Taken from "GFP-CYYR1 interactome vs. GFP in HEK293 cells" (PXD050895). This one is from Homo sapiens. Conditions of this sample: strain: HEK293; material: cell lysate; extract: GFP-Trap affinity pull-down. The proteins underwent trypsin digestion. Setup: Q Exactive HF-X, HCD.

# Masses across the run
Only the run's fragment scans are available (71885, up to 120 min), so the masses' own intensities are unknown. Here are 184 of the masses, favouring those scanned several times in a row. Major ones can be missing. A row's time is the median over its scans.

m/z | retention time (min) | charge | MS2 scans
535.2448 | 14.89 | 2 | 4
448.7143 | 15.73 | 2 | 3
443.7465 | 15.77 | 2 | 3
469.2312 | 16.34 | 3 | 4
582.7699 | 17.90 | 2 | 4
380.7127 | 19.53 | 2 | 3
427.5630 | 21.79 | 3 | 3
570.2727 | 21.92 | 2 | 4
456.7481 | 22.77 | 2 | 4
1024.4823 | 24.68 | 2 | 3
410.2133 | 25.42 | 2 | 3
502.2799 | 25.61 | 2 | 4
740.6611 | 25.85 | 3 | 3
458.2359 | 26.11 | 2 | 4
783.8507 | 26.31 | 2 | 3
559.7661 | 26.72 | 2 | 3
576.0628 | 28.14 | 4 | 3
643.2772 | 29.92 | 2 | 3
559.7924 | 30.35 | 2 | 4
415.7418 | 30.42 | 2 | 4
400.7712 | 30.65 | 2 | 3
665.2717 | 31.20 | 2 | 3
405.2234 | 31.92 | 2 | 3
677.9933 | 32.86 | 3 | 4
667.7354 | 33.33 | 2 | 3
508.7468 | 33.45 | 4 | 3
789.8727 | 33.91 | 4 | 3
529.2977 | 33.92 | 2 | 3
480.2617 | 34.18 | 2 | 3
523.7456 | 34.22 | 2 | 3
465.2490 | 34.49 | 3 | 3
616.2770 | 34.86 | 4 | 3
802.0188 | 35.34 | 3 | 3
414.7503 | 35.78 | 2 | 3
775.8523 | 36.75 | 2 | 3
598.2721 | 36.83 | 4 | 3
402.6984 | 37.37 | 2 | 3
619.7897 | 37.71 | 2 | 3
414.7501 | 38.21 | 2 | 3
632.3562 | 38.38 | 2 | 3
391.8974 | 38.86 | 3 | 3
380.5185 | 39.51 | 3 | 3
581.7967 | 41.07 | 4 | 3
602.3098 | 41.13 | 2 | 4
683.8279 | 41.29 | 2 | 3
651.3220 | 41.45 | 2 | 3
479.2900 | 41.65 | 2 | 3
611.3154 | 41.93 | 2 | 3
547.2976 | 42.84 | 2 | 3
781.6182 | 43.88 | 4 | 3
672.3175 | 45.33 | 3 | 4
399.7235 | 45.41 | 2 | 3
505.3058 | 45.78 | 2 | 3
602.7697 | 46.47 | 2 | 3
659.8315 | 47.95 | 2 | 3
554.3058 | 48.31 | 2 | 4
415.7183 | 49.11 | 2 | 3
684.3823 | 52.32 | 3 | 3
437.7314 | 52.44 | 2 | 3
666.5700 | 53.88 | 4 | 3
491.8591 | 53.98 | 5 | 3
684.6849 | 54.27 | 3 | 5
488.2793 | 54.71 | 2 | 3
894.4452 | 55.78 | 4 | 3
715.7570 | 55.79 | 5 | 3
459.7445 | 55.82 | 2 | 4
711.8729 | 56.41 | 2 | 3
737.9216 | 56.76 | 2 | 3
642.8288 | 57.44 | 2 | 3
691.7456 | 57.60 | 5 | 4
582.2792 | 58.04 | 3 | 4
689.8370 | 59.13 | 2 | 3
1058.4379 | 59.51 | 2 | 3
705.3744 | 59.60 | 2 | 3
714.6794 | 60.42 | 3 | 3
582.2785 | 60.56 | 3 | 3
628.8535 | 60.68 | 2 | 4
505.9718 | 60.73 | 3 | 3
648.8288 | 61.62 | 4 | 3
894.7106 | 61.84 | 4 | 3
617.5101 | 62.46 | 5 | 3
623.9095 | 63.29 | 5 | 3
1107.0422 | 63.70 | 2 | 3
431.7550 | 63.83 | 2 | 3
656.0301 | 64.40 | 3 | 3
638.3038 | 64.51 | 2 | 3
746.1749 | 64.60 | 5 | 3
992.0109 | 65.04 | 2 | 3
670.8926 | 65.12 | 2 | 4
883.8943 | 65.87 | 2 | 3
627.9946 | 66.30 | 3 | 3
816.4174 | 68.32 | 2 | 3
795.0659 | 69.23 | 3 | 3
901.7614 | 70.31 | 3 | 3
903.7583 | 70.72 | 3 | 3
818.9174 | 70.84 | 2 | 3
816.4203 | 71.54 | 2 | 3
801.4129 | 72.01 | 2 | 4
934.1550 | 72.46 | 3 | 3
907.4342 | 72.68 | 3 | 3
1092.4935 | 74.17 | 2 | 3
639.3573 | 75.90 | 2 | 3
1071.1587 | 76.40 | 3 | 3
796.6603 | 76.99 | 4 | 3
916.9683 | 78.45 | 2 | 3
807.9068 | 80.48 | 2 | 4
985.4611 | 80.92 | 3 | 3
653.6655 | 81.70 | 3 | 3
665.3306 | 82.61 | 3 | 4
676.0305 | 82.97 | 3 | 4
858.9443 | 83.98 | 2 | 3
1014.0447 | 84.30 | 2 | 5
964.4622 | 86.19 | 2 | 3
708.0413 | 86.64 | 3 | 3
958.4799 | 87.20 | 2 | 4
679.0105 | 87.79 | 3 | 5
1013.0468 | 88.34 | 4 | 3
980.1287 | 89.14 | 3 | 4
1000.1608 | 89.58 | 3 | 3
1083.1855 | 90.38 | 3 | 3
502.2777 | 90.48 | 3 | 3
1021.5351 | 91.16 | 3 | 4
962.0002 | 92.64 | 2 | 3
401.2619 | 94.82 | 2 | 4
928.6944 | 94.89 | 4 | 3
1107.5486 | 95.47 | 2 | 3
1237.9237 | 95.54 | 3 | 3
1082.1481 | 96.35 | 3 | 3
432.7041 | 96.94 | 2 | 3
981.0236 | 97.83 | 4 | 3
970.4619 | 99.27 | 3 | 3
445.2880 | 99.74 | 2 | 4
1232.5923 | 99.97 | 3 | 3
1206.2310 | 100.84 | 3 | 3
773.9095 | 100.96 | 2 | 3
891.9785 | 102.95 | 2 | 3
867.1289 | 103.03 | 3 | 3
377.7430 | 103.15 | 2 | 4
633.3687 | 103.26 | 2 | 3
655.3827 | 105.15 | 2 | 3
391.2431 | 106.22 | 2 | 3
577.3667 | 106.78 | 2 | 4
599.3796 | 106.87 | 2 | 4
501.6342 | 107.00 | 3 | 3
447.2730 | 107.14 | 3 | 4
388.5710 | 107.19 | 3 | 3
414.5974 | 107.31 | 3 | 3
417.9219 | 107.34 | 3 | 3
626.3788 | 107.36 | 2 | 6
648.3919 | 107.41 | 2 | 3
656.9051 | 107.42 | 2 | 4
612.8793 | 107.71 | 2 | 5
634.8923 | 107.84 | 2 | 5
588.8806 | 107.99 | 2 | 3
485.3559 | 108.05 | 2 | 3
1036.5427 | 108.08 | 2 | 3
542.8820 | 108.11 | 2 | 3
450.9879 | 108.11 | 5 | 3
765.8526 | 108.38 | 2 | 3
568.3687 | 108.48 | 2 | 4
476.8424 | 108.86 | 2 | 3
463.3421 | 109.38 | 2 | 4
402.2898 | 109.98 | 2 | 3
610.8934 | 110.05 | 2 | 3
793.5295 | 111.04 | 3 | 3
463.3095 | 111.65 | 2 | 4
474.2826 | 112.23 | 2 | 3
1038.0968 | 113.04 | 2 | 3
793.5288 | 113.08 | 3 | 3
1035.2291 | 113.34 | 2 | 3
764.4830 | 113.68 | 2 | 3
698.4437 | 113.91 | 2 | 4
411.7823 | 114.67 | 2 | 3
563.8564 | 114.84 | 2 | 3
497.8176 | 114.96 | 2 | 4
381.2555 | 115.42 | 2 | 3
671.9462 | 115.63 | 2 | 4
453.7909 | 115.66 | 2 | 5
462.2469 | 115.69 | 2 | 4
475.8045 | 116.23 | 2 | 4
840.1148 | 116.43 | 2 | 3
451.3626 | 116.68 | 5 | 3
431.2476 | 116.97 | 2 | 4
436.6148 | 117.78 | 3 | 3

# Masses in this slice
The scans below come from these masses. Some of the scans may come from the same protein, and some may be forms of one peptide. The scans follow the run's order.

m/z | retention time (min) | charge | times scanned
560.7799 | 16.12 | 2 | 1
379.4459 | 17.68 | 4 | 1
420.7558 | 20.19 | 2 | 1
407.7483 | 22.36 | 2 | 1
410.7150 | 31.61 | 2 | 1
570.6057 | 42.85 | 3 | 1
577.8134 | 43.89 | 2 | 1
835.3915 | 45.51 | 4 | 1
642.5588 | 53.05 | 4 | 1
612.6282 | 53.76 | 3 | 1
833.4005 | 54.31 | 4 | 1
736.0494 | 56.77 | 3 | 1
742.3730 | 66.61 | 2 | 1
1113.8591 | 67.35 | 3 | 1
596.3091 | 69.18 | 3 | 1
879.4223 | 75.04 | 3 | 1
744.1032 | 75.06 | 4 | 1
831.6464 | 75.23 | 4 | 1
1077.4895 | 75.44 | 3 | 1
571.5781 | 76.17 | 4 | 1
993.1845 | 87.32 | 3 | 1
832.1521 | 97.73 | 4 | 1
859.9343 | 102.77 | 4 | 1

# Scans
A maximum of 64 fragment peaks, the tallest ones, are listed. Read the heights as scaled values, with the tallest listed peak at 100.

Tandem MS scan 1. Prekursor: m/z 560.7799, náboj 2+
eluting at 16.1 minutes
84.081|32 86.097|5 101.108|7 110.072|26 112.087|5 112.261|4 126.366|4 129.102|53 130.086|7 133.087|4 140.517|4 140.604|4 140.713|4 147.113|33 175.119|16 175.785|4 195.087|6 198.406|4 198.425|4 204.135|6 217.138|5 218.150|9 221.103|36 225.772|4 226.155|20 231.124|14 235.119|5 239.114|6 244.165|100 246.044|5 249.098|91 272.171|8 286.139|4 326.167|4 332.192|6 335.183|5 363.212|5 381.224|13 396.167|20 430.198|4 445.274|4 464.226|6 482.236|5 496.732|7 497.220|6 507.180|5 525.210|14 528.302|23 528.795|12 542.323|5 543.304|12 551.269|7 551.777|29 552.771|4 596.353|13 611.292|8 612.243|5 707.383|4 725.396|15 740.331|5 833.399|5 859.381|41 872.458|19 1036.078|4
Peptide candidates:
#1 (pyro)-QHFESKHPK 0.99
Source protein: Zinc finger protein 706 (ZNF706, Q9Y5V0)
Labelled peaks: 84.081 -> imm. K-NH3; 101.108 -> imm. K; 110.072 -> imm. H; 129.102 -> y1-H2O; 130.086 -> y1-NH3; 147.113 -> y1; 221.103 -> a2; 226.155 -> y2-H2O; 235.119 -> int(HP); 244.165 -> y2; 249.098 -> b2; 363.212 -> y3-H2O; 381.224 -> y3; 396.167 -> b3; 430.198 -> b7-H2O++; 482.236 -> int(ESKH); 525.210 -> b4; 551.777 -> p-H2O++; 596.353 -> y5; 612.243 -> b5; 707.383 -> y6-H2O; 725.396 -> y6; 740.331 -> b6; 859.381 -> b7-H2O; 872.458 -> y7

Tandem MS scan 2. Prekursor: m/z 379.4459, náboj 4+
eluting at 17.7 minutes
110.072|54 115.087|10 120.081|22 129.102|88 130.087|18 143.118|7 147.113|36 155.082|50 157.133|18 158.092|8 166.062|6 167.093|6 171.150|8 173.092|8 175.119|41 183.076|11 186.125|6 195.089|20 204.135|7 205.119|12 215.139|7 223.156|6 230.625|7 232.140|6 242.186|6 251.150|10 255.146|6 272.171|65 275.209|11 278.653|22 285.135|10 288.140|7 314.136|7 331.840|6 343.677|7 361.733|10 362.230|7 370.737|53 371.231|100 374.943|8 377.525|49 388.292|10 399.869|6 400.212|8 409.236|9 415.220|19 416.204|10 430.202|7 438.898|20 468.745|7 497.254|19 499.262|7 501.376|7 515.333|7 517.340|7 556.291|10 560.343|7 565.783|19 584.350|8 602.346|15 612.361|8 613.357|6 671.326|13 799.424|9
Peptide candidates:
#1 EAALHGHKDFHPR 0.99
Source protein: Ras-related protein Rab-34 (RAB34, Q9BZG1)
Labelled peaks: 110.072 -> imm. H; 120.081 -> imm. F; 158.092 -> y1-NH3; 167.093 -> int(HG-CO); 173.092 -> a2; 175.119 -> y1; 183.076 -> b2-H2O; 195.089 -> int(HG); 205.119 -> y3++; 223.156 -> int(LH-CO); 251.150 -> int(LH); 255.146 -> y2-NH3; 272.171 -> y2; 278.653 -> y4++; 285.135 -> int(FH); 331.840 -> y8+++; 374.943 -> p-H2O++++; 377.525 -> y9+++; 400.212 -> y6++; 415.220 -> y10+++; 438.898 -> y11+++; 468.745 -> y7++; 497.254 -> y8++; 565.783 -> y9++; 671.326 -> y5; 799.424 -> y6

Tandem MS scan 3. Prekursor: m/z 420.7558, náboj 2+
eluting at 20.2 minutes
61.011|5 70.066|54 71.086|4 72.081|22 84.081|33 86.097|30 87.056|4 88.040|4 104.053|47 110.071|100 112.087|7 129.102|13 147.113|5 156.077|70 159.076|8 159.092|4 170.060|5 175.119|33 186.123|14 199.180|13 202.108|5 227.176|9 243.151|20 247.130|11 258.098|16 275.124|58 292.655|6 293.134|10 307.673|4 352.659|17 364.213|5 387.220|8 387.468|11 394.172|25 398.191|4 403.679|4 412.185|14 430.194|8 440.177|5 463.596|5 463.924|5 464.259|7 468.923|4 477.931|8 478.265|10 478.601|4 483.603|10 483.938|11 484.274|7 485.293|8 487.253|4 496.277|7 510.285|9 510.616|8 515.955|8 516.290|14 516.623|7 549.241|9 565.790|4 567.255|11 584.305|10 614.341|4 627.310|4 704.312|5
Peptide candidates:
#1 ILEPGRR 0.95
Source protein: Splicing factor ESS-2 homolog (ESS2, Q96DF8)
Labelled peaks: 70.066 -> imm. P; 86.097 -> imm. L/I; 112.087 -> imm. R-NH3; 175.119 -> y1; 199.180 -> a2; 227.176 -> b2; 243.151 -> y4++; 307.673 -> y5++; 364.213 -> y6++; 485.293 -> y4; 510.285 -> b5; 614.341 -> y5

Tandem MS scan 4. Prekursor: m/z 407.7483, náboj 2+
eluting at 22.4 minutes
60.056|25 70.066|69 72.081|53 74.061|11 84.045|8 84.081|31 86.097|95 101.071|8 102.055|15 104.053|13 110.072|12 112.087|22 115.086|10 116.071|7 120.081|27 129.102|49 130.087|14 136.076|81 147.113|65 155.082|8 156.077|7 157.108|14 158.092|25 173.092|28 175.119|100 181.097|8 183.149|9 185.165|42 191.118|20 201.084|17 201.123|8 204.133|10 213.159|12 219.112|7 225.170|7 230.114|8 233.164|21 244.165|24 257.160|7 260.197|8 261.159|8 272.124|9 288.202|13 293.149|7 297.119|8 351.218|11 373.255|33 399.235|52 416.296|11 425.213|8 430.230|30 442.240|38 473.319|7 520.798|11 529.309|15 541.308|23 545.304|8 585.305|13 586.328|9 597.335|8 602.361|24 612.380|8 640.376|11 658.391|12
Peptide candidates:
#1 RIGDVVR 0.70
#2 RLGDVVR 0.25
The I/L forms fit the peaks equally well.
Source protein: Ras-related protein Rab-34 (RAB34, Q9BZG1) (or a close relative)
Labelled peaks under the best match: 72.081 -> imm. V; 86.097 -> imm. L/I; 112.087 -> imm. R-NH3; 157.108 -> y1-H2O; 158.092 -> y1-NH3; 175.119 -> y1; 257.160 -> y2-NH3; 272.124 -> int(GDV); 373.255 -> y3; 399.235 -> p-NH3++; 425.213 -> b4-NH3; 442.240 -> b4; 541.308 -> b5; 545.304 -> y5; 612.380 -> a6; 640.376 -> b6; 658.391 -> y6

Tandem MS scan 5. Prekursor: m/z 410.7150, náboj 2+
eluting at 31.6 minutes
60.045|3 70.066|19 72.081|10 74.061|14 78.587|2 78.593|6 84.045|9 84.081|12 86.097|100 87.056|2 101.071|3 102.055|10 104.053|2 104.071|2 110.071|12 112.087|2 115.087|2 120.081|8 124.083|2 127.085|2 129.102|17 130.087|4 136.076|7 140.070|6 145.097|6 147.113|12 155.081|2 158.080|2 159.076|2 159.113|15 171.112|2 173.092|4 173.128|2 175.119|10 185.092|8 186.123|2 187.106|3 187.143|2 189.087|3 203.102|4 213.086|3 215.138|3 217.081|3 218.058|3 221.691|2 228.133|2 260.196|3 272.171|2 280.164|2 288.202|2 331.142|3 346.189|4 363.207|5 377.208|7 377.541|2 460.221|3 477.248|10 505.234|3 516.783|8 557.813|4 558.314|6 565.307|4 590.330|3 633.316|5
Peptide candidates:
#1 ETINCLK 0.99
Source protein: YEATS domain-containing protein 4 (YEATS4, O95619)
Labelled peaks: 74.061 -> imm. T; 84.045 -> imm. E-H2O; 84.081 -> imm. K-NH3; 86.097 -> imm. L/I; 87.056 -> imm. N; 102.055 -> a1; 129.102 -> y1-H2O; 130.087 -> y1-NH3; 147.113 -> y1; 203.102 -> a2; 213.086 -> b2-H2O; 260.196 -> y2; 331.142 -> int(INC); 346.189 -> y6++; 363.207 -> y3; 460.221 -> y4-NH3; 477.248 -> y4; 590.330 -> y5

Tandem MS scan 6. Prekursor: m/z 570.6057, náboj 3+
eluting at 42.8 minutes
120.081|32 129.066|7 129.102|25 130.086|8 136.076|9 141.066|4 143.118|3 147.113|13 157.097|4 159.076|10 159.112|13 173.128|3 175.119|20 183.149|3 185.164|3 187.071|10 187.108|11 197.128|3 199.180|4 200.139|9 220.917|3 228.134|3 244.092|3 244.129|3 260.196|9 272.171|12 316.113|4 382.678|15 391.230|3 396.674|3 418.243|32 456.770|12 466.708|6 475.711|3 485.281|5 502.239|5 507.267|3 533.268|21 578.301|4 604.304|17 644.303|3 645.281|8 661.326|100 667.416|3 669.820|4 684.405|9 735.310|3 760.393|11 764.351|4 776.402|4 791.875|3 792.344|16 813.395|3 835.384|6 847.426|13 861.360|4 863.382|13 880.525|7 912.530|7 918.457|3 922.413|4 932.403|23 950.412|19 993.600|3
Peptide candidates:
#1 AGGGRDMFASVGADGSVR 0.99
Source protein: DDB1- and CUL4-associated factor 7 (DCAF7, P61962)
Labelled peaks: 120.081 -> imm. F; 129.066 -> b2; 129.102 -> int(VG-CO); 141.066 -> int(AS-H2O); 157.097 -> int(VG); 159.076 -> int(AS); 159.112 -> int(SV-CO); 175.119 -> y1; 187.071 -> int(AD); 187.108 -> int(SV); 228.134 -> int(VGA); 244.092 -> int(GAD); 244.129 -> int(SVG); 396.674 -> b8++; 418.243 -> y4; 466.708 -> b10-H2O++; 475.711 -> b10++; 533.268 -> y5; 604.304 -> y6; 644.303 -> y7-NH3; 645.281 -> b7; 661.326 -> y7; 760.393 -> y8; 764.351 -> a8; 792.344 -> b8; 835.384 -> a9; 847.426 -> y9; 863.382 -> b9; 918.457 -> y10; 922.413 -> a10; 932.403 -> b10-H2O; 950.412 -> b10

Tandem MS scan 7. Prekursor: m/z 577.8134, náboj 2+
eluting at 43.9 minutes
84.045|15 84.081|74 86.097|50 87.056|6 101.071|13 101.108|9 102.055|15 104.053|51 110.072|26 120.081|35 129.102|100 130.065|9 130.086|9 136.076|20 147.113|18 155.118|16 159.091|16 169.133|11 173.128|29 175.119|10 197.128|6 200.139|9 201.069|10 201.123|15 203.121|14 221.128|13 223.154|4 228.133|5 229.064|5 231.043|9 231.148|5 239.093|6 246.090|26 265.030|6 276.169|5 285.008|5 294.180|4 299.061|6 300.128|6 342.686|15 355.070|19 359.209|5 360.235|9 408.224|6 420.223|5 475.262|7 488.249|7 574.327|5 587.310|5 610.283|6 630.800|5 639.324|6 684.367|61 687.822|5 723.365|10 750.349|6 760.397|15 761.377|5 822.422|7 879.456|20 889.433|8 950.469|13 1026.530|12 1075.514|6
Peptide candidates:
#1 KFGVLSDNFK 0.99
Source protein: Amidophosphoribosyltransferase (PPAT, Q06203)
Labelled peaks: 84.081 -> imm. K-NH3; 86.097 -> imm. L/I; 87.056 -> imm. N; 101.108 -> a1; 120.081 -> imm. F; 129.102 -> y1-H2O; 130.086 -> y1-NH3; 147.113 -> y1; 276.169 -> b2; 294.180 -> y2; 408.224 -> y3; 610.283 -> y5; 723.365 -> y6; 879.456 -> y8; 1026.530 -> y9

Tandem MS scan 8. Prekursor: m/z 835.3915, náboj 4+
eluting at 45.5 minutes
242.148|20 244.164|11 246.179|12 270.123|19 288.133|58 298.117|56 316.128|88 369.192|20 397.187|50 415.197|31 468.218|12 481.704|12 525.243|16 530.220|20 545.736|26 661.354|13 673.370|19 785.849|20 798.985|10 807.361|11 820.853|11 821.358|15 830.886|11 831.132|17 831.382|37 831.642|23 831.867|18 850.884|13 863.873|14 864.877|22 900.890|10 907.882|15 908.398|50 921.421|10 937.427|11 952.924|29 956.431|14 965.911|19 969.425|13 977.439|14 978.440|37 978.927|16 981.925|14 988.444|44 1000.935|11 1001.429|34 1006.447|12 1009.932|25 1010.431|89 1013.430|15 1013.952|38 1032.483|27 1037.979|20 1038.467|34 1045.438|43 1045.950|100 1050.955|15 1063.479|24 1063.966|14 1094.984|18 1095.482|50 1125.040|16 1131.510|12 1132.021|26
Peptide candidates:
#1 REEDGHTHQWTVYVKPYRNEDMSAYVK 0.60
#2 another sequence or form 0.40
Source protein: YEATS domain-containing protein 4 (YEATS4, O95619), if the peptide is right
Labelled peaks: 246.179 -> y2; 397.187 -> b3-H2O; 415.197 -> b3; 481.704 -> b8++; 530.220 -> b4; 545.736 -> b9++; 830.886 -> p-H2O++++; 831.132 -> p-NH3++++; 831.382 -> p-NH3++++ 13C; 977.439 -> b24+++; 1038.467 -> y9-H2O; 1125.040 -> y18++

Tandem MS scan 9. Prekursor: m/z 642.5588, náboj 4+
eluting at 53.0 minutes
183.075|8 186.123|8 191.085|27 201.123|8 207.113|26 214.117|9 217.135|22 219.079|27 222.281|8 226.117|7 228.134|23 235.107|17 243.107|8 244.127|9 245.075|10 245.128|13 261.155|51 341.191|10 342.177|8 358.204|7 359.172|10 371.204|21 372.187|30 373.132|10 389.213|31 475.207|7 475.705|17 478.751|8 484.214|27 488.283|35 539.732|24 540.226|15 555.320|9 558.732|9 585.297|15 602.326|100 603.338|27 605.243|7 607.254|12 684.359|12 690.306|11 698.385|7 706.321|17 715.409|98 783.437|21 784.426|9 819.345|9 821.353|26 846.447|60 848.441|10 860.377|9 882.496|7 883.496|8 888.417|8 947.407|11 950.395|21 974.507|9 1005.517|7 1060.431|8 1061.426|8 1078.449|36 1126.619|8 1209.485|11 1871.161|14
Peptide candidates:
#1 YATTGKCELENCQPFVVETLHGK 0.90
Source protein: Amidophosphoribosyltransferase (PPAT, Q06203)
Labelled peaks: 186.123 -> y2-H2O; 207.113 -> a2; 235.107 -> b2; 341.191 -> y3; 555.320 -> y5; 684.359 -> y6; 783.437 -> y7; 882.496 -> y8; 883.496 -> y8 13C; 1126.619 -> y10
Probably mixed in: MSMKEVDEQMLNVQNK (3+, m/z 641.97): 219.079 -> b2; 261.155 -> y2; 389.213 -> y3; 607.254 -> b5; 706.321 -> b6; 715.409 -> y6; 821.353 -> b7; 846.447 -> y7; 950.395 -> b8; 974.507 -> y8; 1078.449 -> b9; 1209.485 -> b10

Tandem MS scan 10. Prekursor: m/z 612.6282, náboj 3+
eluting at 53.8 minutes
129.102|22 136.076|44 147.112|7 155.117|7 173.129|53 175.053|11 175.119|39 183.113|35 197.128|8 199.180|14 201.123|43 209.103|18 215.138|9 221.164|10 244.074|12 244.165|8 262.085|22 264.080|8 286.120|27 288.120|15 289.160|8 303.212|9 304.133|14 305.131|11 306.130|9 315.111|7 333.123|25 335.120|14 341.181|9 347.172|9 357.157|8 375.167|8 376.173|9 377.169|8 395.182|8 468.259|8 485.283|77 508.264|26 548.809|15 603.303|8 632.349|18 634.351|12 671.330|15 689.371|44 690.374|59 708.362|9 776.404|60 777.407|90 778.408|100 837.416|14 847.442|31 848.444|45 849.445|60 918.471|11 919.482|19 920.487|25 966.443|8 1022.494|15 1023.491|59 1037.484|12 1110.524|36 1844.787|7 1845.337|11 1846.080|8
Peptide candidates:
#1 HAWLYQAEEEFEKR 0.90
Source protein: Splicing factor ESS-2 homolog (ESS2, Q96DF8)
Labelled peaks: 136.076 -> imm. Y; 175.119 -> y1; 209.103 -> b2; 303.212 -> y2; 377.169 -> b3-H2O; 395.182 -> b3; 508.264 -> b4; 671.330 -> b5; 708.362 -> y5; 837.416 -> y6; 966.443 -> y7; 1037.484 -> y8

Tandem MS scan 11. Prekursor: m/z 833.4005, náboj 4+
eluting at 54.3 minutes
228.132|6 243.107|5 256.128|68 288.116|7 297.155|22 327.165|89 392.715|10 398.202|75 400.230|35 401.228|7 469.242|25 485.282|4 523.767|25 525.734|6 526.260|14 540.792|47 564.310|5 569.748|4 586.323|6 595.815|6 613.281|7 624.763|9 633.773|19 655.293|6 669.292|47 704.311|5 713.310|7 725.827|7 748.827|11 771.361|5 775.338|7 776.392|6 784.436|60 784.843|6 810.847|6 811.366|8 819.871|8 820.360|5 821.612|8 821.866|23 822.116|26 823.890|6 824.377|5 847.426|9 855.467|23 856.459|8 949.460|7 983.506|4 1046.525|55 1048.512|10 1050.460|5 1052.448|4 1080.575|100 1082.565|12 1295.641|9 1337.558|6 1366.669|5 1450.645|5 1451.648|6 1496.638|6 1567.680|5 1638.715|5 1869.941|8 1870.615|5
Peptide candidates:
#1 (ac)-AAAAAAGSGTPREEEGPAGEAAASQPQAPTSVPGAR 0.90
Source protein: DNA polymerase epsilon subunit 4 (POLE4, Q9NR33)
Labelled peaks: 228.132 -> a3; 256.128 -> b3; 297.155 -> int(PQA); 327.165 -> b4; 392.715 -> y8++; 398.202 -> b5; 400.230 -> y4; 469.242 -> b6; 526.260 -> b7; 540.792 -> y11++; 595.815 -> y12-H2O++; 725.827 -> b16-H2O++; 771.361 -> b10; 784.436 -> y8; 855.467 -> y9; 1080.575 -> y11; 1450.645 -> b16-H2O; 1451.648 -> b16-NH3

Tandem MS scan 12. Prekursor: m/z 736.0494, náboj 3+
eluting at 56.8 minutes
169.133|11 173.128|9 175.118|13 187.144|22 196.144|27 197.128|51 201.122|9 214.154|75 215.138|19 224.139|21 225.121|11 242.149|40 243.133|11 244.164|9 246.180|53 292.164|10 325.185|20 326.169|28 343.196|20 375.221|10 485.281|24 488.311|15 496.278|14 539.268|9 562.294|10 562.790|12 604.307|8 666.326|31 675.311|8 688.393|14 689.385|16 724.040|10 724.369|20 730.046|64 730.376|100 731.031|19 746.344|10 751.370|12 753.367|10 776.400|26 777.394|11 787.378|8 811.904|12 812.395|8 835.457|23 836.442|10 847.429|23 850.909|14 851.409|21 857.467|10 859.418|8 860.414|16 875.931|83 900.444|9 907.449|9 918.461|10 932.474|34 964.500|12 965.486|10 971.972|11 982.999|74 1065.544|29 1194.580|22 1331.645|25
Peptide candidates:
#1 QLTLGAYKHETEFAELEVK 0.99
Source protein: YEATS domain-containing protein 4 (YEATS4, O95619)
Labelled peaks: 187.144 -> int(LT-CO); 197.128 -> int(LT-H2O); 214.154 -> a2; 215.138 -> int(LT); 224.139 -> b2-H2O; 225.121 -> b2-NH3; 242.149 -> b2; 243.133 -> int(EL); 246.180 -> y2; 292.164 -> int(YK); 325.185 -> b3-H2O; 326.169 -> b3-NH3; 343.196 -> b3; 375.221 -> y3; 488.311 -> y4; 496.278 -> b5-NH3; 562.294 -> b10-H2O++; 562.790 -> b10-NH3++; 666.326 -> y11++; 688.393 -> y6; 730.046 -> p-H2O+++; 730.376 -> y12++; 751.370 -> b13-NH3++; 811.904 -> y13++; 835.457 -> y7; 847.429 -> y14++; 850.909 -> b15-H2O++; 851.409 -> b15-NH3++; 875.931 -> y15++; 907.449 -> b16-H2O++; 932.474 -> y16++; 964.500 -> y8; 971.972 -> b17-H2O++; 982.999 -> y17++; 1065.544 -> y9; 1194.580 -> y10; 1331.645 -> y11

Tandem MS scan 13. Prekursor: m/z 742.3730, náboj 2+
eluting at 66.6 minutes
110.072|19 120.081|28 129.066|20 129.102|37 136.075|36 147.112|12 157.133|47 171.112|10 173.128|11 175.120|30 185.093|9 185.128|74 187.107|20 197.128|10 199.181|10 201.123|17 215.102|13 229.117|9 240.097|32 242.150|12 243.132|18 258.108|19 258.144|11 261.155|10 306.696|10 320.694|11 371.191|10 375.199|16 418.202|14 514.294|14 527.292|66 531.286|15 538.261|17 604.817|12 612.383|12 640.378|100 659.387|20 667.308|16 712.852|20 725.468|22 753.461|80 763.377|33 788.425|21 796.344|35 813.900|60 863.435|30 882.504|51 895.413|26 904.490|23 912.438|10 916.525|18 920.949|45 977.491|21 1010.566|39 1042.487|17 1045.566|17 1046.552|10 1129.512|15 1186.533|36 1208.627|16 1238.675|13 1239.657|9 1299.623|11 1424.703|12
Peptide candidates:
#1 LALGSFVEEYNNK 0.99
Source protein: DDB1- and CUL4-associated factor 7 (DCAF7, P61962)
Labelled peaks: 120.081 -> imm. F; 129.102 -> y1-H2O; 136.075 -> imm. Y; 147.112 -> y1; 157.133 -> a2; 185.128 -> b2; 242.150 -> int(ALG); 258.144 -> int(LGS); 261.155 -> y2; 375.199 -> y3; 538.261 -> y4; 667.308 -> y5; 796.344 -> y6; 895.413 -> y7; 1042.487 -> y8; 1129.512 -> y9; 1186.533 -> y10; 1299.623 -> y11

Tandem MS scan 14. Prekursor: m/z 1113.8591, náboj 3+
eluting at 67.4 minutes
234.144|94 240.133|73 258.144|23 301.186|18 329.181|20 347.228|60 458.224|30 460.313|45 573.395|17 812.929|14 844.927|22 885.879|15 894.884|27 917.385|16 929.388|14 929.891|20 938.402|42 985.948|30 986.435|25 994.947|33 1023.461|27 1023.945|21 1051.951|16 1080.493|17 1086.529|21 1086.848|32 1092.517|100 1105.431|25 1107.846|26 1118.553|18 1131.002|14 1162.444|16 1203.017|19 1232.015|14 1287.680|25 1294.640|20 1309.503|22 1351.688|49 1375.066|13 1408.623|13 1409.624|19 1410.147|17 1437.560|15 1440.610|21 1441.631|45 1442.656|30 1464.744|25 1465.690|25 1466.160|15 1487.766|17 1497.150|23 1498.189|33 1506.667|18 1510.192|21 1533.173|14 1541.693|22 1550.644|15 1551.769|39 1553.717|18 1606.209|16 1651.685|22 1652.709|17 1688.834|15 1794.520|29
Peptide candidates:
#1 KESE(-h2o)SCDCLQGFQLTHSLGGGTGSGM(ox)GTLLISK 0.30
#2 KESESCD(-h2o)CLQGFQLTHSLGGGTGSGM(ox)GTLLISK 0.20
#3 KESES(-h2o)CDCLQGFQLTHSLGGGTGSGM(ox)GTLLISK 0.15
#4 KES(-h2o)ESCDCLQGFQLTHSLGGGTGSGM(ox)GTLLISK 0.15
#5 another sequence or form 0.20
Same sequence; the site is what is uncertain.
Source protein: Tubulin beta-2A chain (TUBB2A, Q13885) (or a close relative)
Labelled peaks under the best match: 234.144 -> y2; 240.133 -> b2-H2O; 258.144 -> b2; 347.228 -> y3; 460.313 -> y4; 573.395 -> y5; 812.929 -> y18-CH4SO++; 844.927 -> y18++; 885.879 -> b16-H2O++; 894.884 -> b16++; 929.388 -> b17-H2O++; 929.891 -> b17-NH3++; 938.402 -> b17++; 985.948 -> b18-H2O++; 986.435 -> b18-NH3++; 994.947 -> b18++; 1023.461 -> b19++; 1051.951 -> b20++; 1080.493 -> b21++; 1092.517 -> p-CH4SO+++; 1105.431 -> b10; 1107.846 -> p-H2O+++; 1131.002 -> b22++; 1162.444 -> b11; 1203.017 -> b24++; 1287.680 -> y15-CH4SO; 1294.640 -> y14; 1309.503 -> b12; 1351.688 -> y15; 1375.066 -> b28-H2O++; 1437.560 -> b13; 1440.610 -> b29++; 1442.656 -> y29++; 1464.744 -> y16; 1497.150 -> b30++; 1498.189 -> y30++; 1533.173 -> y31-NH3++; 1541.693 -> y31++; 1550.644 -> b14; 1551.769 -> y17; 1553.717 -> b31++; 1606.209 -> y32++; 1651.685 -> b15; 1688.834 -> y18

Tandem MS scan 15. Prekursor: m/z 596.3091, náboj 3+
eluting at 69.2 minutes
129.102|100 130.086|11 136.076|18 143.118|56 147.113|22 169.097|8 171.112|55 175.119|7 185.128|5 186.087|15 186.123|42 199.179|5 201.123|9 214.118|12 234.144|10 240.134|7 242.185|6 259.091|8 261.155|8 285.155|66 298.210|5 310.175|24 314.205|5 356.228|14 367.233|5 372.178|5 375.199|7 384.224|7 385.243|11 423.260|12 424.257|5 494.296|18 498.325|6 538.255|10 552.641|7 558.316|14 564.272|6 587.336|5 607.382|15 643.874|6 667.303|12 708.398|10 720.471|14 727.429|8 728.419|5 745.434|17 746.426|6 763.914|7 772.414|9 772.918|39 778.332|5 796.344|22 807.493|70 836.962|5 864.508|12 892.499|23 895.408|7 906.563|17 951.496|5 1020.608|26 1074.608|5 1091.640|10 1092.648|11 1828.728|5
Against scan 13, the neutral mass is about 303.17 Da heavier. Recurring here: scan 13's y1, y2, y3, y4, y5, y6 and y7.
Peptide candidates:
#1 FRLALGSFVEEYNNK 0.99
Source protein: DDB1- and CUL4-associated factor 7 (DCAF7, P61962)
Labelled peaks: 129.102 -> y1-H2O; 130.086 -> y1-NH3; 136.076 -> imm. Y; 147.113 -> y1; 261.155 -> y2; 375.199 -> y3; 538.255 -> y4; 667.303 -> y5; 727.429 -> b7-H2O; 745.434 -> b7; 778.332 -> y6-H2O; 796.344 -> y6; 864.508 -> a8; 892.499 -> b8; 895.408 -> y7
Probably mixed in: VANVSLLALYK (2+, m/z 595.86): 171.112 -> b2; 285.155 -> b3; 310.175 -> y2; 384.224 -> b4; 423.260 -> y3; 494.296 -> y4; 607.382 -> y5; 807.493 -> y7; 906.563 -> y8; 1020.608 -> y9; 1091.640 -> y10

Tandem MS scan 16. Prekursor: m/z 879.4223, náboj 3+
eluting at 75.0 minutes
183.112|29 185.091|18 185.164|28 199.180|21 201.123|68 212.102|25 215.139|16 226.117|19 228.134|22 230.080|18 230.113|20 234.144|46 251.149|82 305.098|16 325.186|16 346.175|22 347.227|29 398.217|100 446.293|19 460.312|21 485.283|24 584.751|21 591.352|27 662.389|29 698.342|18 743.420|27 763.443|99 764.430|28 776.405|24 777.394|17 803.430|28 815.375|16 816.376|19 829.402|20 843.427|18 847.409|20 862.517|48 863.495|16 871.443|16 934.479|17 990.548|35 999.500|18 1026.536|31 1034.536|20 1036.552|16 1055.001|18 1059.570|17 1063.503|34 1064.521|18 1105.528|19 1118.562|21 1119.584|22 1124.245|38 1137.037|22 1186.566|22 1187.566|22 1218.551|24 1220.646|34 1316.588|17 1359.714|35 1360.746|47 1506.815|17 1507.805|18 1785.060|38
Peptide candidates:
#1 VTYM(ox)EEERNFTTEQVTAMLLSK 0.99
Source protein: Heat shock 70 kDa protein 4 (HSPA4, P34932)
Labelled peaks: 183.112 -> b2-H2O; 201.123 -> b2; 234.144 -> y2; 346.175 -> b3-H2O; 347.227 -> y3; 460.312 -> y4; 584.751 -> b9++; 591.352 -> y5; 662.389 -> y6; 763.443 -> y7; 862.517 -> y8; 934.479 -> y16++; 990.548 -> y9; 1055.001 -> y18-NH3++; 1137.037 -> y19++; 1186.566 -> y20-CH4SO++; 1218.551 -> y20++; 1220.646 -> y11

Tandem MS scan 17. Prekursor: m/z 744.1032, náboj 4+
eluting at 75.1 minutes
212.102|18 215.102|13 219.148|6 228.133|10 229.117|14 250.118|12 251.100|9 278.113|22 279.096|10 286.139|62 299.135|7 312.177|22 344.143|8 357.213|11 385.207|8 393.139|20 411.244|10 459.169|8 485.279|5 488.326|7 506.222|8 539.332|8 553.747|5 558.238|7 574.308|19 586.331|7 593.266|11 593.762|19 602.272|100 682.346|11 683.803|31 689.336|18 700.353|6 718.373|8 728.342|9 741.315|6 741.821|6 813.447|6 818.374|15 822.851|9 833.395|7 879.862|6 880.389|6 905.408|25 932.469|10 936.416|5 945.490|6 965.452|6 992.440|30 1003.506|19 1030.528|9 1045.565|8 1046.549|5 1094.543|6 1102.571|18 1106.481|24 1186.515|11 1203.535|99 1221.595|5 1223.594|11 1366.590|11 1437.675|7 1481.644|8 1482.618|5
Peptide candidates:
#1 GLDVEDVKFVINYDYPNSSEDYVHR 0.99
Source protein: Probable ATP-dependent RNA helicase DDX17 (DDX17, Q92841)
Labelled peaks: 212.102 -> int(PN); 215.102 -> int(DV); 228.133 -> int(IN); 229.117 -> int(LD); 250.118 -> int(NY-CO); 251.100 -> int(YD-CO); 278.113 -> int(NY); 279.096 -> int(YD); 286.139 -> b3; 299.135 -> int(PNS); 312.177 -> y2; 344.143 -> int(DVE); 357.213 -> a4; 385.207 -> b4; 393.139 -> int(NYD); 411.244 -> y3; 459.169 -> int(DVED); 506.222 -> int(INYD); 553.747 -> y9++; 574.308 -> y4; 593.266 -> y10-H2O++; 593.762 -> y10-NH3++; 602.272 -> y10++; 683.803 -> y11++; 689.336 -> y5; 700.353 -> a7; 728.342 -> b7; 741.315 -> y12++; 741.821 -> y12++ 13C; 818.374 -> y6; 822.851 -> y13++; 879.862 -> y14++; 905.408 -> y7; 936.416 -> y15++; 992.440 -> y8; 1003.506 -> b9; 1102.571 -> b10; 1106.481 -> y9; 1186.515 -> y10-NH3; 1203.535 -> y10; 1366.590 -> y11

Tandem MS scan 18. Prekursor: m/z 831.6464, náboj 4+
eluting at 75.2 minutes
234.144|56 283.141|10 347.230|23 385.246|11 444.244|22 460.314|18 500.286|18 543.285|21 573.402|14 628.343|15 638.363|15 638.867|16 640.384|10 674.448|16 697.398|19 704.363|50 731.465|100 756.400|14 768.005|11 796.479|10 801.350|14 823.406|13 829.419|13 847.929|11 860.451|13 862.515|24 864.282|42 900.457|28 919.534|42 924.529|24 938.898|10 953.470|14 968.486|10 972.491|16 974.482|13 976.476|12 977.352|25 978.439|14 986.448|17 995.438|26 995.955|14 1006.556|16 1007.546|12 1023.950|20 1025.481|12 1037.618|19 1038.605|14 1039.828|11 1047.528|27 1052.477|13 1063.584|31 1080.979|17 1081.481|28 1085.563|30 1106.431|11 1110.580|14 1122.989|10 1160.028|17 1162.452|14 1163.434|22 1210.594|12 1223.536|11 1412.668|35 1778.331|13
Peptide candidates:
#1 KESESCD(-h2o)CLQGFQLTHSLGGGTGSGMGTLLISK 0.10
#2 KE(-h2o)SESCDCLQGFQLTHSLGGGTGSGMGTLLISK 0.10
#3 KESE(-h2o)SCDCLQGFQLTHSLGGGTGSGMGTLLISK 0.10
#4 KESES(-h2o)CDCLQGFQLTHSLGGGTGSGMGTLLISK 0.05
#5 another sequence or form 0.65
Same sequence; the site is what is uncertain.
Source protein: Tubulin beta-2A chain (TUBB2A, Q13885) (or a close relative), if the peptide is right
Labelled peaks under the best match: 234.144 -> y2; 347.230 -> y3; 385.246 -> int(GTLL); 460.314 -> y4; 573.402 -> y5; 674.448 -> y6; 731.465 -> y7; 862.515 -> y8; 864.282 -> b8; 919.534 -> y9; 977.352 -> b9; 986.448 -> b18-NH3++; 1006.556 -> y10; 1063.584 -> y11; 1162.452 -> b11

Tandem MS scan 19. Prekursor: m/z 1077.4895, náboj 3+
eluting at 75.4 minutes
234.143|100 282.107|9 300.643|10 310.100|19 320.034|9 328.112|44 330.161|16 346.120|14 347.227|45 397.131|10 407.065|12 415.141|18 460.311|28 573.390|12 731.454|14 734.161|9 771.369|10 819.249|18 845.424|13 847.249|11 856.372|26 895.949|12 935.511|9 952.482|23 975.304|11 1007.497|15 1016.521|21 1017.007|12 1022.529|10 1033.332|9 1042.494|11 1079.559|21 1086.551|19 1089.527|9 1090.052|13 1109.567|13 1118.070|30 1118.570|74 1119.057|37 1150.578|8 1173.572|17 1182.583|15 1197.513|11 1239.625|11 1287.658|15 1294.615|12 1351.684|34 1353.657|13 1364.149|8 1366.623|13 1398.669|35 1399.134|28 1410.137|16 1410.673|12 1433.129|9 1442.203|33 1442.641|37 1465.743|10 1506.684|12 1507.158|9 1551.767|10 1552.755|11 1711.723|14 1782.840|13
Peptide candidates: not identified

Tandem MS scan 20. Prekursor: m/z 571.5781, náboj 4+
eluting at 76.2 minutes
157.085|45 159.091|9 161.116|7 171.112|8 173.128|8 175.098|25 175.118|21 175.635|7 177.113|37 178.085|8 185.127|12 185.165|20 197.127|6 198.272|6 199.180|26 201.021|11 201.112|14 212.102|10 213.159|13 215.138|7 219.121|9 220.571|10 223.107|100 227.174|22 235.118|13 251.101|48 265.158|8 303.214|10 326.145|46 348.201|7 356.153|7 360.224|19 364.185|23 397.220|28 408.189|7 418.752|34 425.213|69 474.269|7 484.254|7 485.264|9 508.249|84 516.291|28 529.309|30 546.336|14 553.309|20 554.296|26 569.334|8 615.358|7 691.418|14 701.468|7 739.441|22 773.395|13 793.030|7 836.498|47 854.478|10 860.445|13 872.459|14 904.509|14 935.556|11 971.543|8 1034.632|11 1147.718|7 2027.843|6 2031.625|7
Peptide candidates:
#1 SYLLVYYPHIVVPPLPEKR 0.99
Source protein: Sorting nexin-4 (SNX4, O95219)
Labelled peaks: 175.118 -> y1; 223.107 -> a2; 251.101 -> b2; 265.158 -> y4++; 303.214 -> y2; 348.201 -> int(PHI); 364.185 -> b3; 418.752 -> y7++; 529.309 -> y4; 546.336 -> int(PHIVV); 691.418 -> y12++; 739.441 -> y6; 836.498 -> y7; 854.478 -> y14++; 935.556 -> y8; 1034.632 -> y9; 1147.718 -> y10

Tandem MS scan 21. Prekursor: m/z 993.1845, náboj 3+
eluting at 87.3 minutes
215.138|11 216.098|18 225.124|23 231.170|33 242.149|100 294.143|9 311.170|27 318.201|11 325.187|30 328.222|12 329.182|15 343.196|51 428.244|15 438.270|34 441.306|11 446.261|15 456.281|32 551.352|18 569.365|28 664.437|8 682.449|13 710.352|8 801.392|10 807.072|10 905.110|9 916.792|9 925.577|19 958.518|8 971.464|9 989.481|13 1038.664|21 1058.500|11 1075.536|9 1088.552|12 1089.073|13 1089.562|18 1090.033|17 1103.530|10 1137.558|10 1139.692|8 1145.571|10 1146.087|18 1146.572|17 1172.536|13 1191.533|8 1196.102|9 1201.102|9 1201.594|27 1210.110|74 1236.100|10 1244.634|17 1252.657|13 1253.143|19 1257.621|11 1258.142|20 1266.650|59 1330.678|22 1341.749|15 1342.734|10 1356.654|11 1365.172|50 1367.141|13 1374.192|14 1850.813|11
Peptide candidates:
#1 IQTIILKDITSDSENSNFRNEIQSLV 0.99
Source protein: Tumor necrosis factor receptor superfamily member 6 (FAS, P25445)
Labelled peaks: 215.138 -> int(TI); 216.098 -> int(QS); 225.124 -> b2-NH3; 231.170 -> y2; 242.149 -> b2; 311.170 -> int(IQS-H2O); 318.201 -> y3; 325.187 -> b3-H2O; 328.222 -> int(TII); 329.182 -> int(IQS); 343.196 -> b3; 428.244 -> y4-H2O; 438.270 -> b4-H2O; 441.306 -> int(TIIL); 446.261 -> y4; 456.281 -> b4; 551.352 -> b5-H2O; 569.365 -> b5; 664.437 -> b6-H2O; 682.449 -> b6; 925.577 -> b8; 1038.664 -> b9; 1088.552 -> b19++; 1139.692 -> b10; 1196.102 -> y21-H2O++; 1201.102 -> b21-H2O++; 1201.594 -> b21-NH3++; 1210.110 -> b21++; 1258.142 -> b22-NH3++; 1266.650 -> b22++; 1330.678 -> b23++; 1341.749 -> b12; 1374.192 -> b24++

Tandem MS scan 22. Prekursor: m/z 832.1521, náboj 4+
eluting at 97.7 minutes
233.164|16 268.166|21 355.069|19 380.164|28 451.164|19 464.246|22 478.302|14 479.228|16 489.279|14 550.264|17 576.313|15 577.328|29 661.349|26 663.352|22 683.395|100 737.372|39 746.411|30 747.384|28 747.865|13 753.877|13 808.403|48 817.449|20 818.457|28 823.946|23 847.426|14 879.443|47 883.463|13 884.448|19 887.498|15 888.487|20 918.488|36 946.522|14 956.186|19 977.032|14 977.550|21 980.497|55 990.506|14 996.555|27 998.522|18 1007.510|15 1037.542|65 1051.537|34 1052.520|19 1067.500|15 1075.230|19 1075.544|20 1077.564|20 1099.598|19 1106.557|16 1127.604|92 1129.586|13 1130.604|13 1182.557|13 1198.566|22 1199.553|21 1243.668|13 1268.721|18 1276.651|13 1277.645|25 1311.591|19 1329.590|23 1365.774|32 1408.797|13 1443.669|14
Peptide candidates:
#1 KTVVSEFYDEMIFQDPTAM(ox)MQQLLTTSR 0.80
#2 KTVVSEFYDEMIFQDPTAMM(ox)QQLLTTSR 0.05
Same sequence; the site is what is uncertain.
Source protein: YEATS domain-containing protein 4 (YEATS4, O95619)
Labelled peaks under the best match: 464.246 -> y4; 577.328 -> y5; 747.384 -> y13++; 818.457 -> y7; 946.522 -> y8; 1077.564 -> y9; 1198.566 -> b10; 1277.645 -> y11-H2O; 1311.591 -> b11-H2O; 1329.590 -> b11
Probably mixed in: LCYVALDFEQEMATAASSSSLEK (3+, m/z 831.72): 380.164 -> b3; 479.228 -> b4; 550.264 -> b5; 663.352 -> b6; 808.403 -> y8; 879.443 -> y9; 1182.557 -> y12

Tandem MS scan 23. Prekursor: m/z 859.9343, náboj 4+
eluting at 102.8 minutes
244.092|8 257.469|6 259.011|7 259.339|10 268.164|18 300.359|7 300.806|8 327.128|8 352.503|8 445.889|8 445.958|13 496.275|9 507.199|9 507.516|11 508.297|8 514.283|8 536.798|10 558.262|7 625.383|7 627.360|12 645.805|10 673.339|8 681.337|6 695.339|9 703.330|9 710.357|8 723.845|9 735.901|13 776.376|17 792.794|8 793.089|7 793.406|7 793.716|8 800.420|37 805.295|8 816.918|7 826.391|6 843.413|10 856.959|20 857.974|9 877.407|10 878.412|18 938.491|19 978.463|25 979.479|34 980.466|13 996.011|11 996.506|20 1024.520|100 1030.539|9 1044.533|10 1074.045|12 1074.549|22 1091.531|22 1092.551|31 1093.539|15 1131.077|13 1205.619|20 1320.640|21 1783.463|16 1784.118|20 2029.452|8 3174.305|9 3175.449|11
Peptide candidates:
#1 APNDFKLQDFNVGDYIEAVLDRNLAENISR 0.90
Source protein: Glycogen phosphorylase, brain form (PYGB, P11216)
Labelled peaks: 327.128 -> int(PND); 536.798 -> y9++; 645.805 -> b11++; 673.339 -> b6; 695.339 -> b12++; 723.845 -> b13++; 735.901 -> y13++; 800.420 -> y14++; 856.959 -> y15++; 938.491 -> y16++; 996.011 -> y17++; 996.506 -> y17++ 13C; 1024.520 -> y18++; 1074.045 -> y19++; 1074.549 -> y19++ 13C; 1131.077 -> y20++

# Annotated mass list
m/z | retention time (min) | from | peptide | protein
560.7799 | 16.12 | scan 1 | (pyro)-QHFESKHPK | ZNF706
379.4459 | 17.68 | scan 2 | EAALHGHKDFHPR | RAB34
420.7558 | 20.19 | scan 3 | ILEPGRR | ESS2
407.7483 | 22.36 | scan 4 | RIGDVVR (I or L uncertain) | RAB34 (or a close relative)
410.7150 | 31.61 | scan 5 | ETINCLK | YEATS4
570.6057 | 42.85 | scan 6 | AGGGRDMFASVGADGSVR | DCAF7
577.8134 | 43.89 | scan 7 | KFGVLSDNFK | PPAT
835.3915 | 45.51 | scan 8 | REEDGHTHQWTVYVKPYRNEDMSAYVK (uncertain) | YEATS4, if the peptide is right
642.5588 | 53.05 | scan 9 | YATTGKCELENCQPFVVETLHGK | PPAT
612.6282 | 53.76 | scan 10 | HAWLYQAEEEFEKR | ESS2
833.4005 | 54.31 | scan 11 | (ac)-AAAAAAGSGTPREEEGPAGEAAASQPQAPTSVPGAR | POLE4
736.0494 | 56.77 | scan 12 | QLTLGAYKHETEFAELEVK | YEATS4
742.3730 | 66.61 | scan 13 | LALGSFVEEYNNK | DCAF7
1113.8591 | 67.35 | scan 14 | KESE(-h2o)SCDCLQGFQLTHSLGGGTGSGM(ox)GTLLISK (site uncertain) | TUBB2A (or a close relative)
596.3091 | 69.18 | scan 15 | FRLALGSFVEEYNNK | DCAF7
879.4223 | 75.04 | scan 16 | VTYM(ox)EEERNFTTEQVTAMLLSK | HSPA4
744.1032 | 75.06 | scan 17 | GLDVEDVKFVINYDYPNSSEDYVHR | DDX17
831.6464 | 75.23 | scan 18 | KESESCD(-h2o)CLQGFQLTHSLGGGTGSGMGTLLISK (only a guess) | TUBB2A (or a close relative), if the peptide is right
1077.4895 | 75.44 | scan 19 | unlabelled | -
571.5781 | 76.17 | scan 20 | SYLLVYYPHIVVPPLPEKR | SNX4
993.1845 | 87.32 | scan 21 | IQTIILKDITSDSENSNFRNEIQSLV | FAS
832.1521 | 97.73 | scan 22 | KTVVSEFYDEMIFQDPTAM(ox)MQQLLTTSR (site uncertain) | YEATS4
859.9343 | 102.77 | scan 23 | APNDFKLQDFNVGDYIEAVLDRNLAENISR | PYGB

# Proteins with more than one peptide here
- Scans 2 and 4: 2 peptides of Ras-related protein Rab-34 (RAB34, Q9BZG1). These scans cover residues 23-35 and 232-238 of its 259 residues. 1 of the peptides could also come from a close relative.
- Scans 3 and 10: 2 peptides of Splicing factor ESS-2 homolog (ESS2, Q96DF8). These scans cover residues 178-191 and 346-352 of its 476 residues.
- Scans 5, 12 and 22: 3 peptides of YEATS domain-containing protein 4 (YEATS4, O95619). These scans cover residues 132-178 and 206-212 of its 227 residues. Scan 8 may belong here too.
- Scans 6, 13 and 15: 3 peptides of DDB1- and CUL4-associated factor 7 (DCAF7, P61962). These scans cover residues 32-46 and 185-202 of its 342 residues.
- Scans 7 and 9: 2 peptides of Amidophosphoribosyltransferase (PPAT, Q06203). These scans cover residues 94-116 and 372-381 of its 517 residues.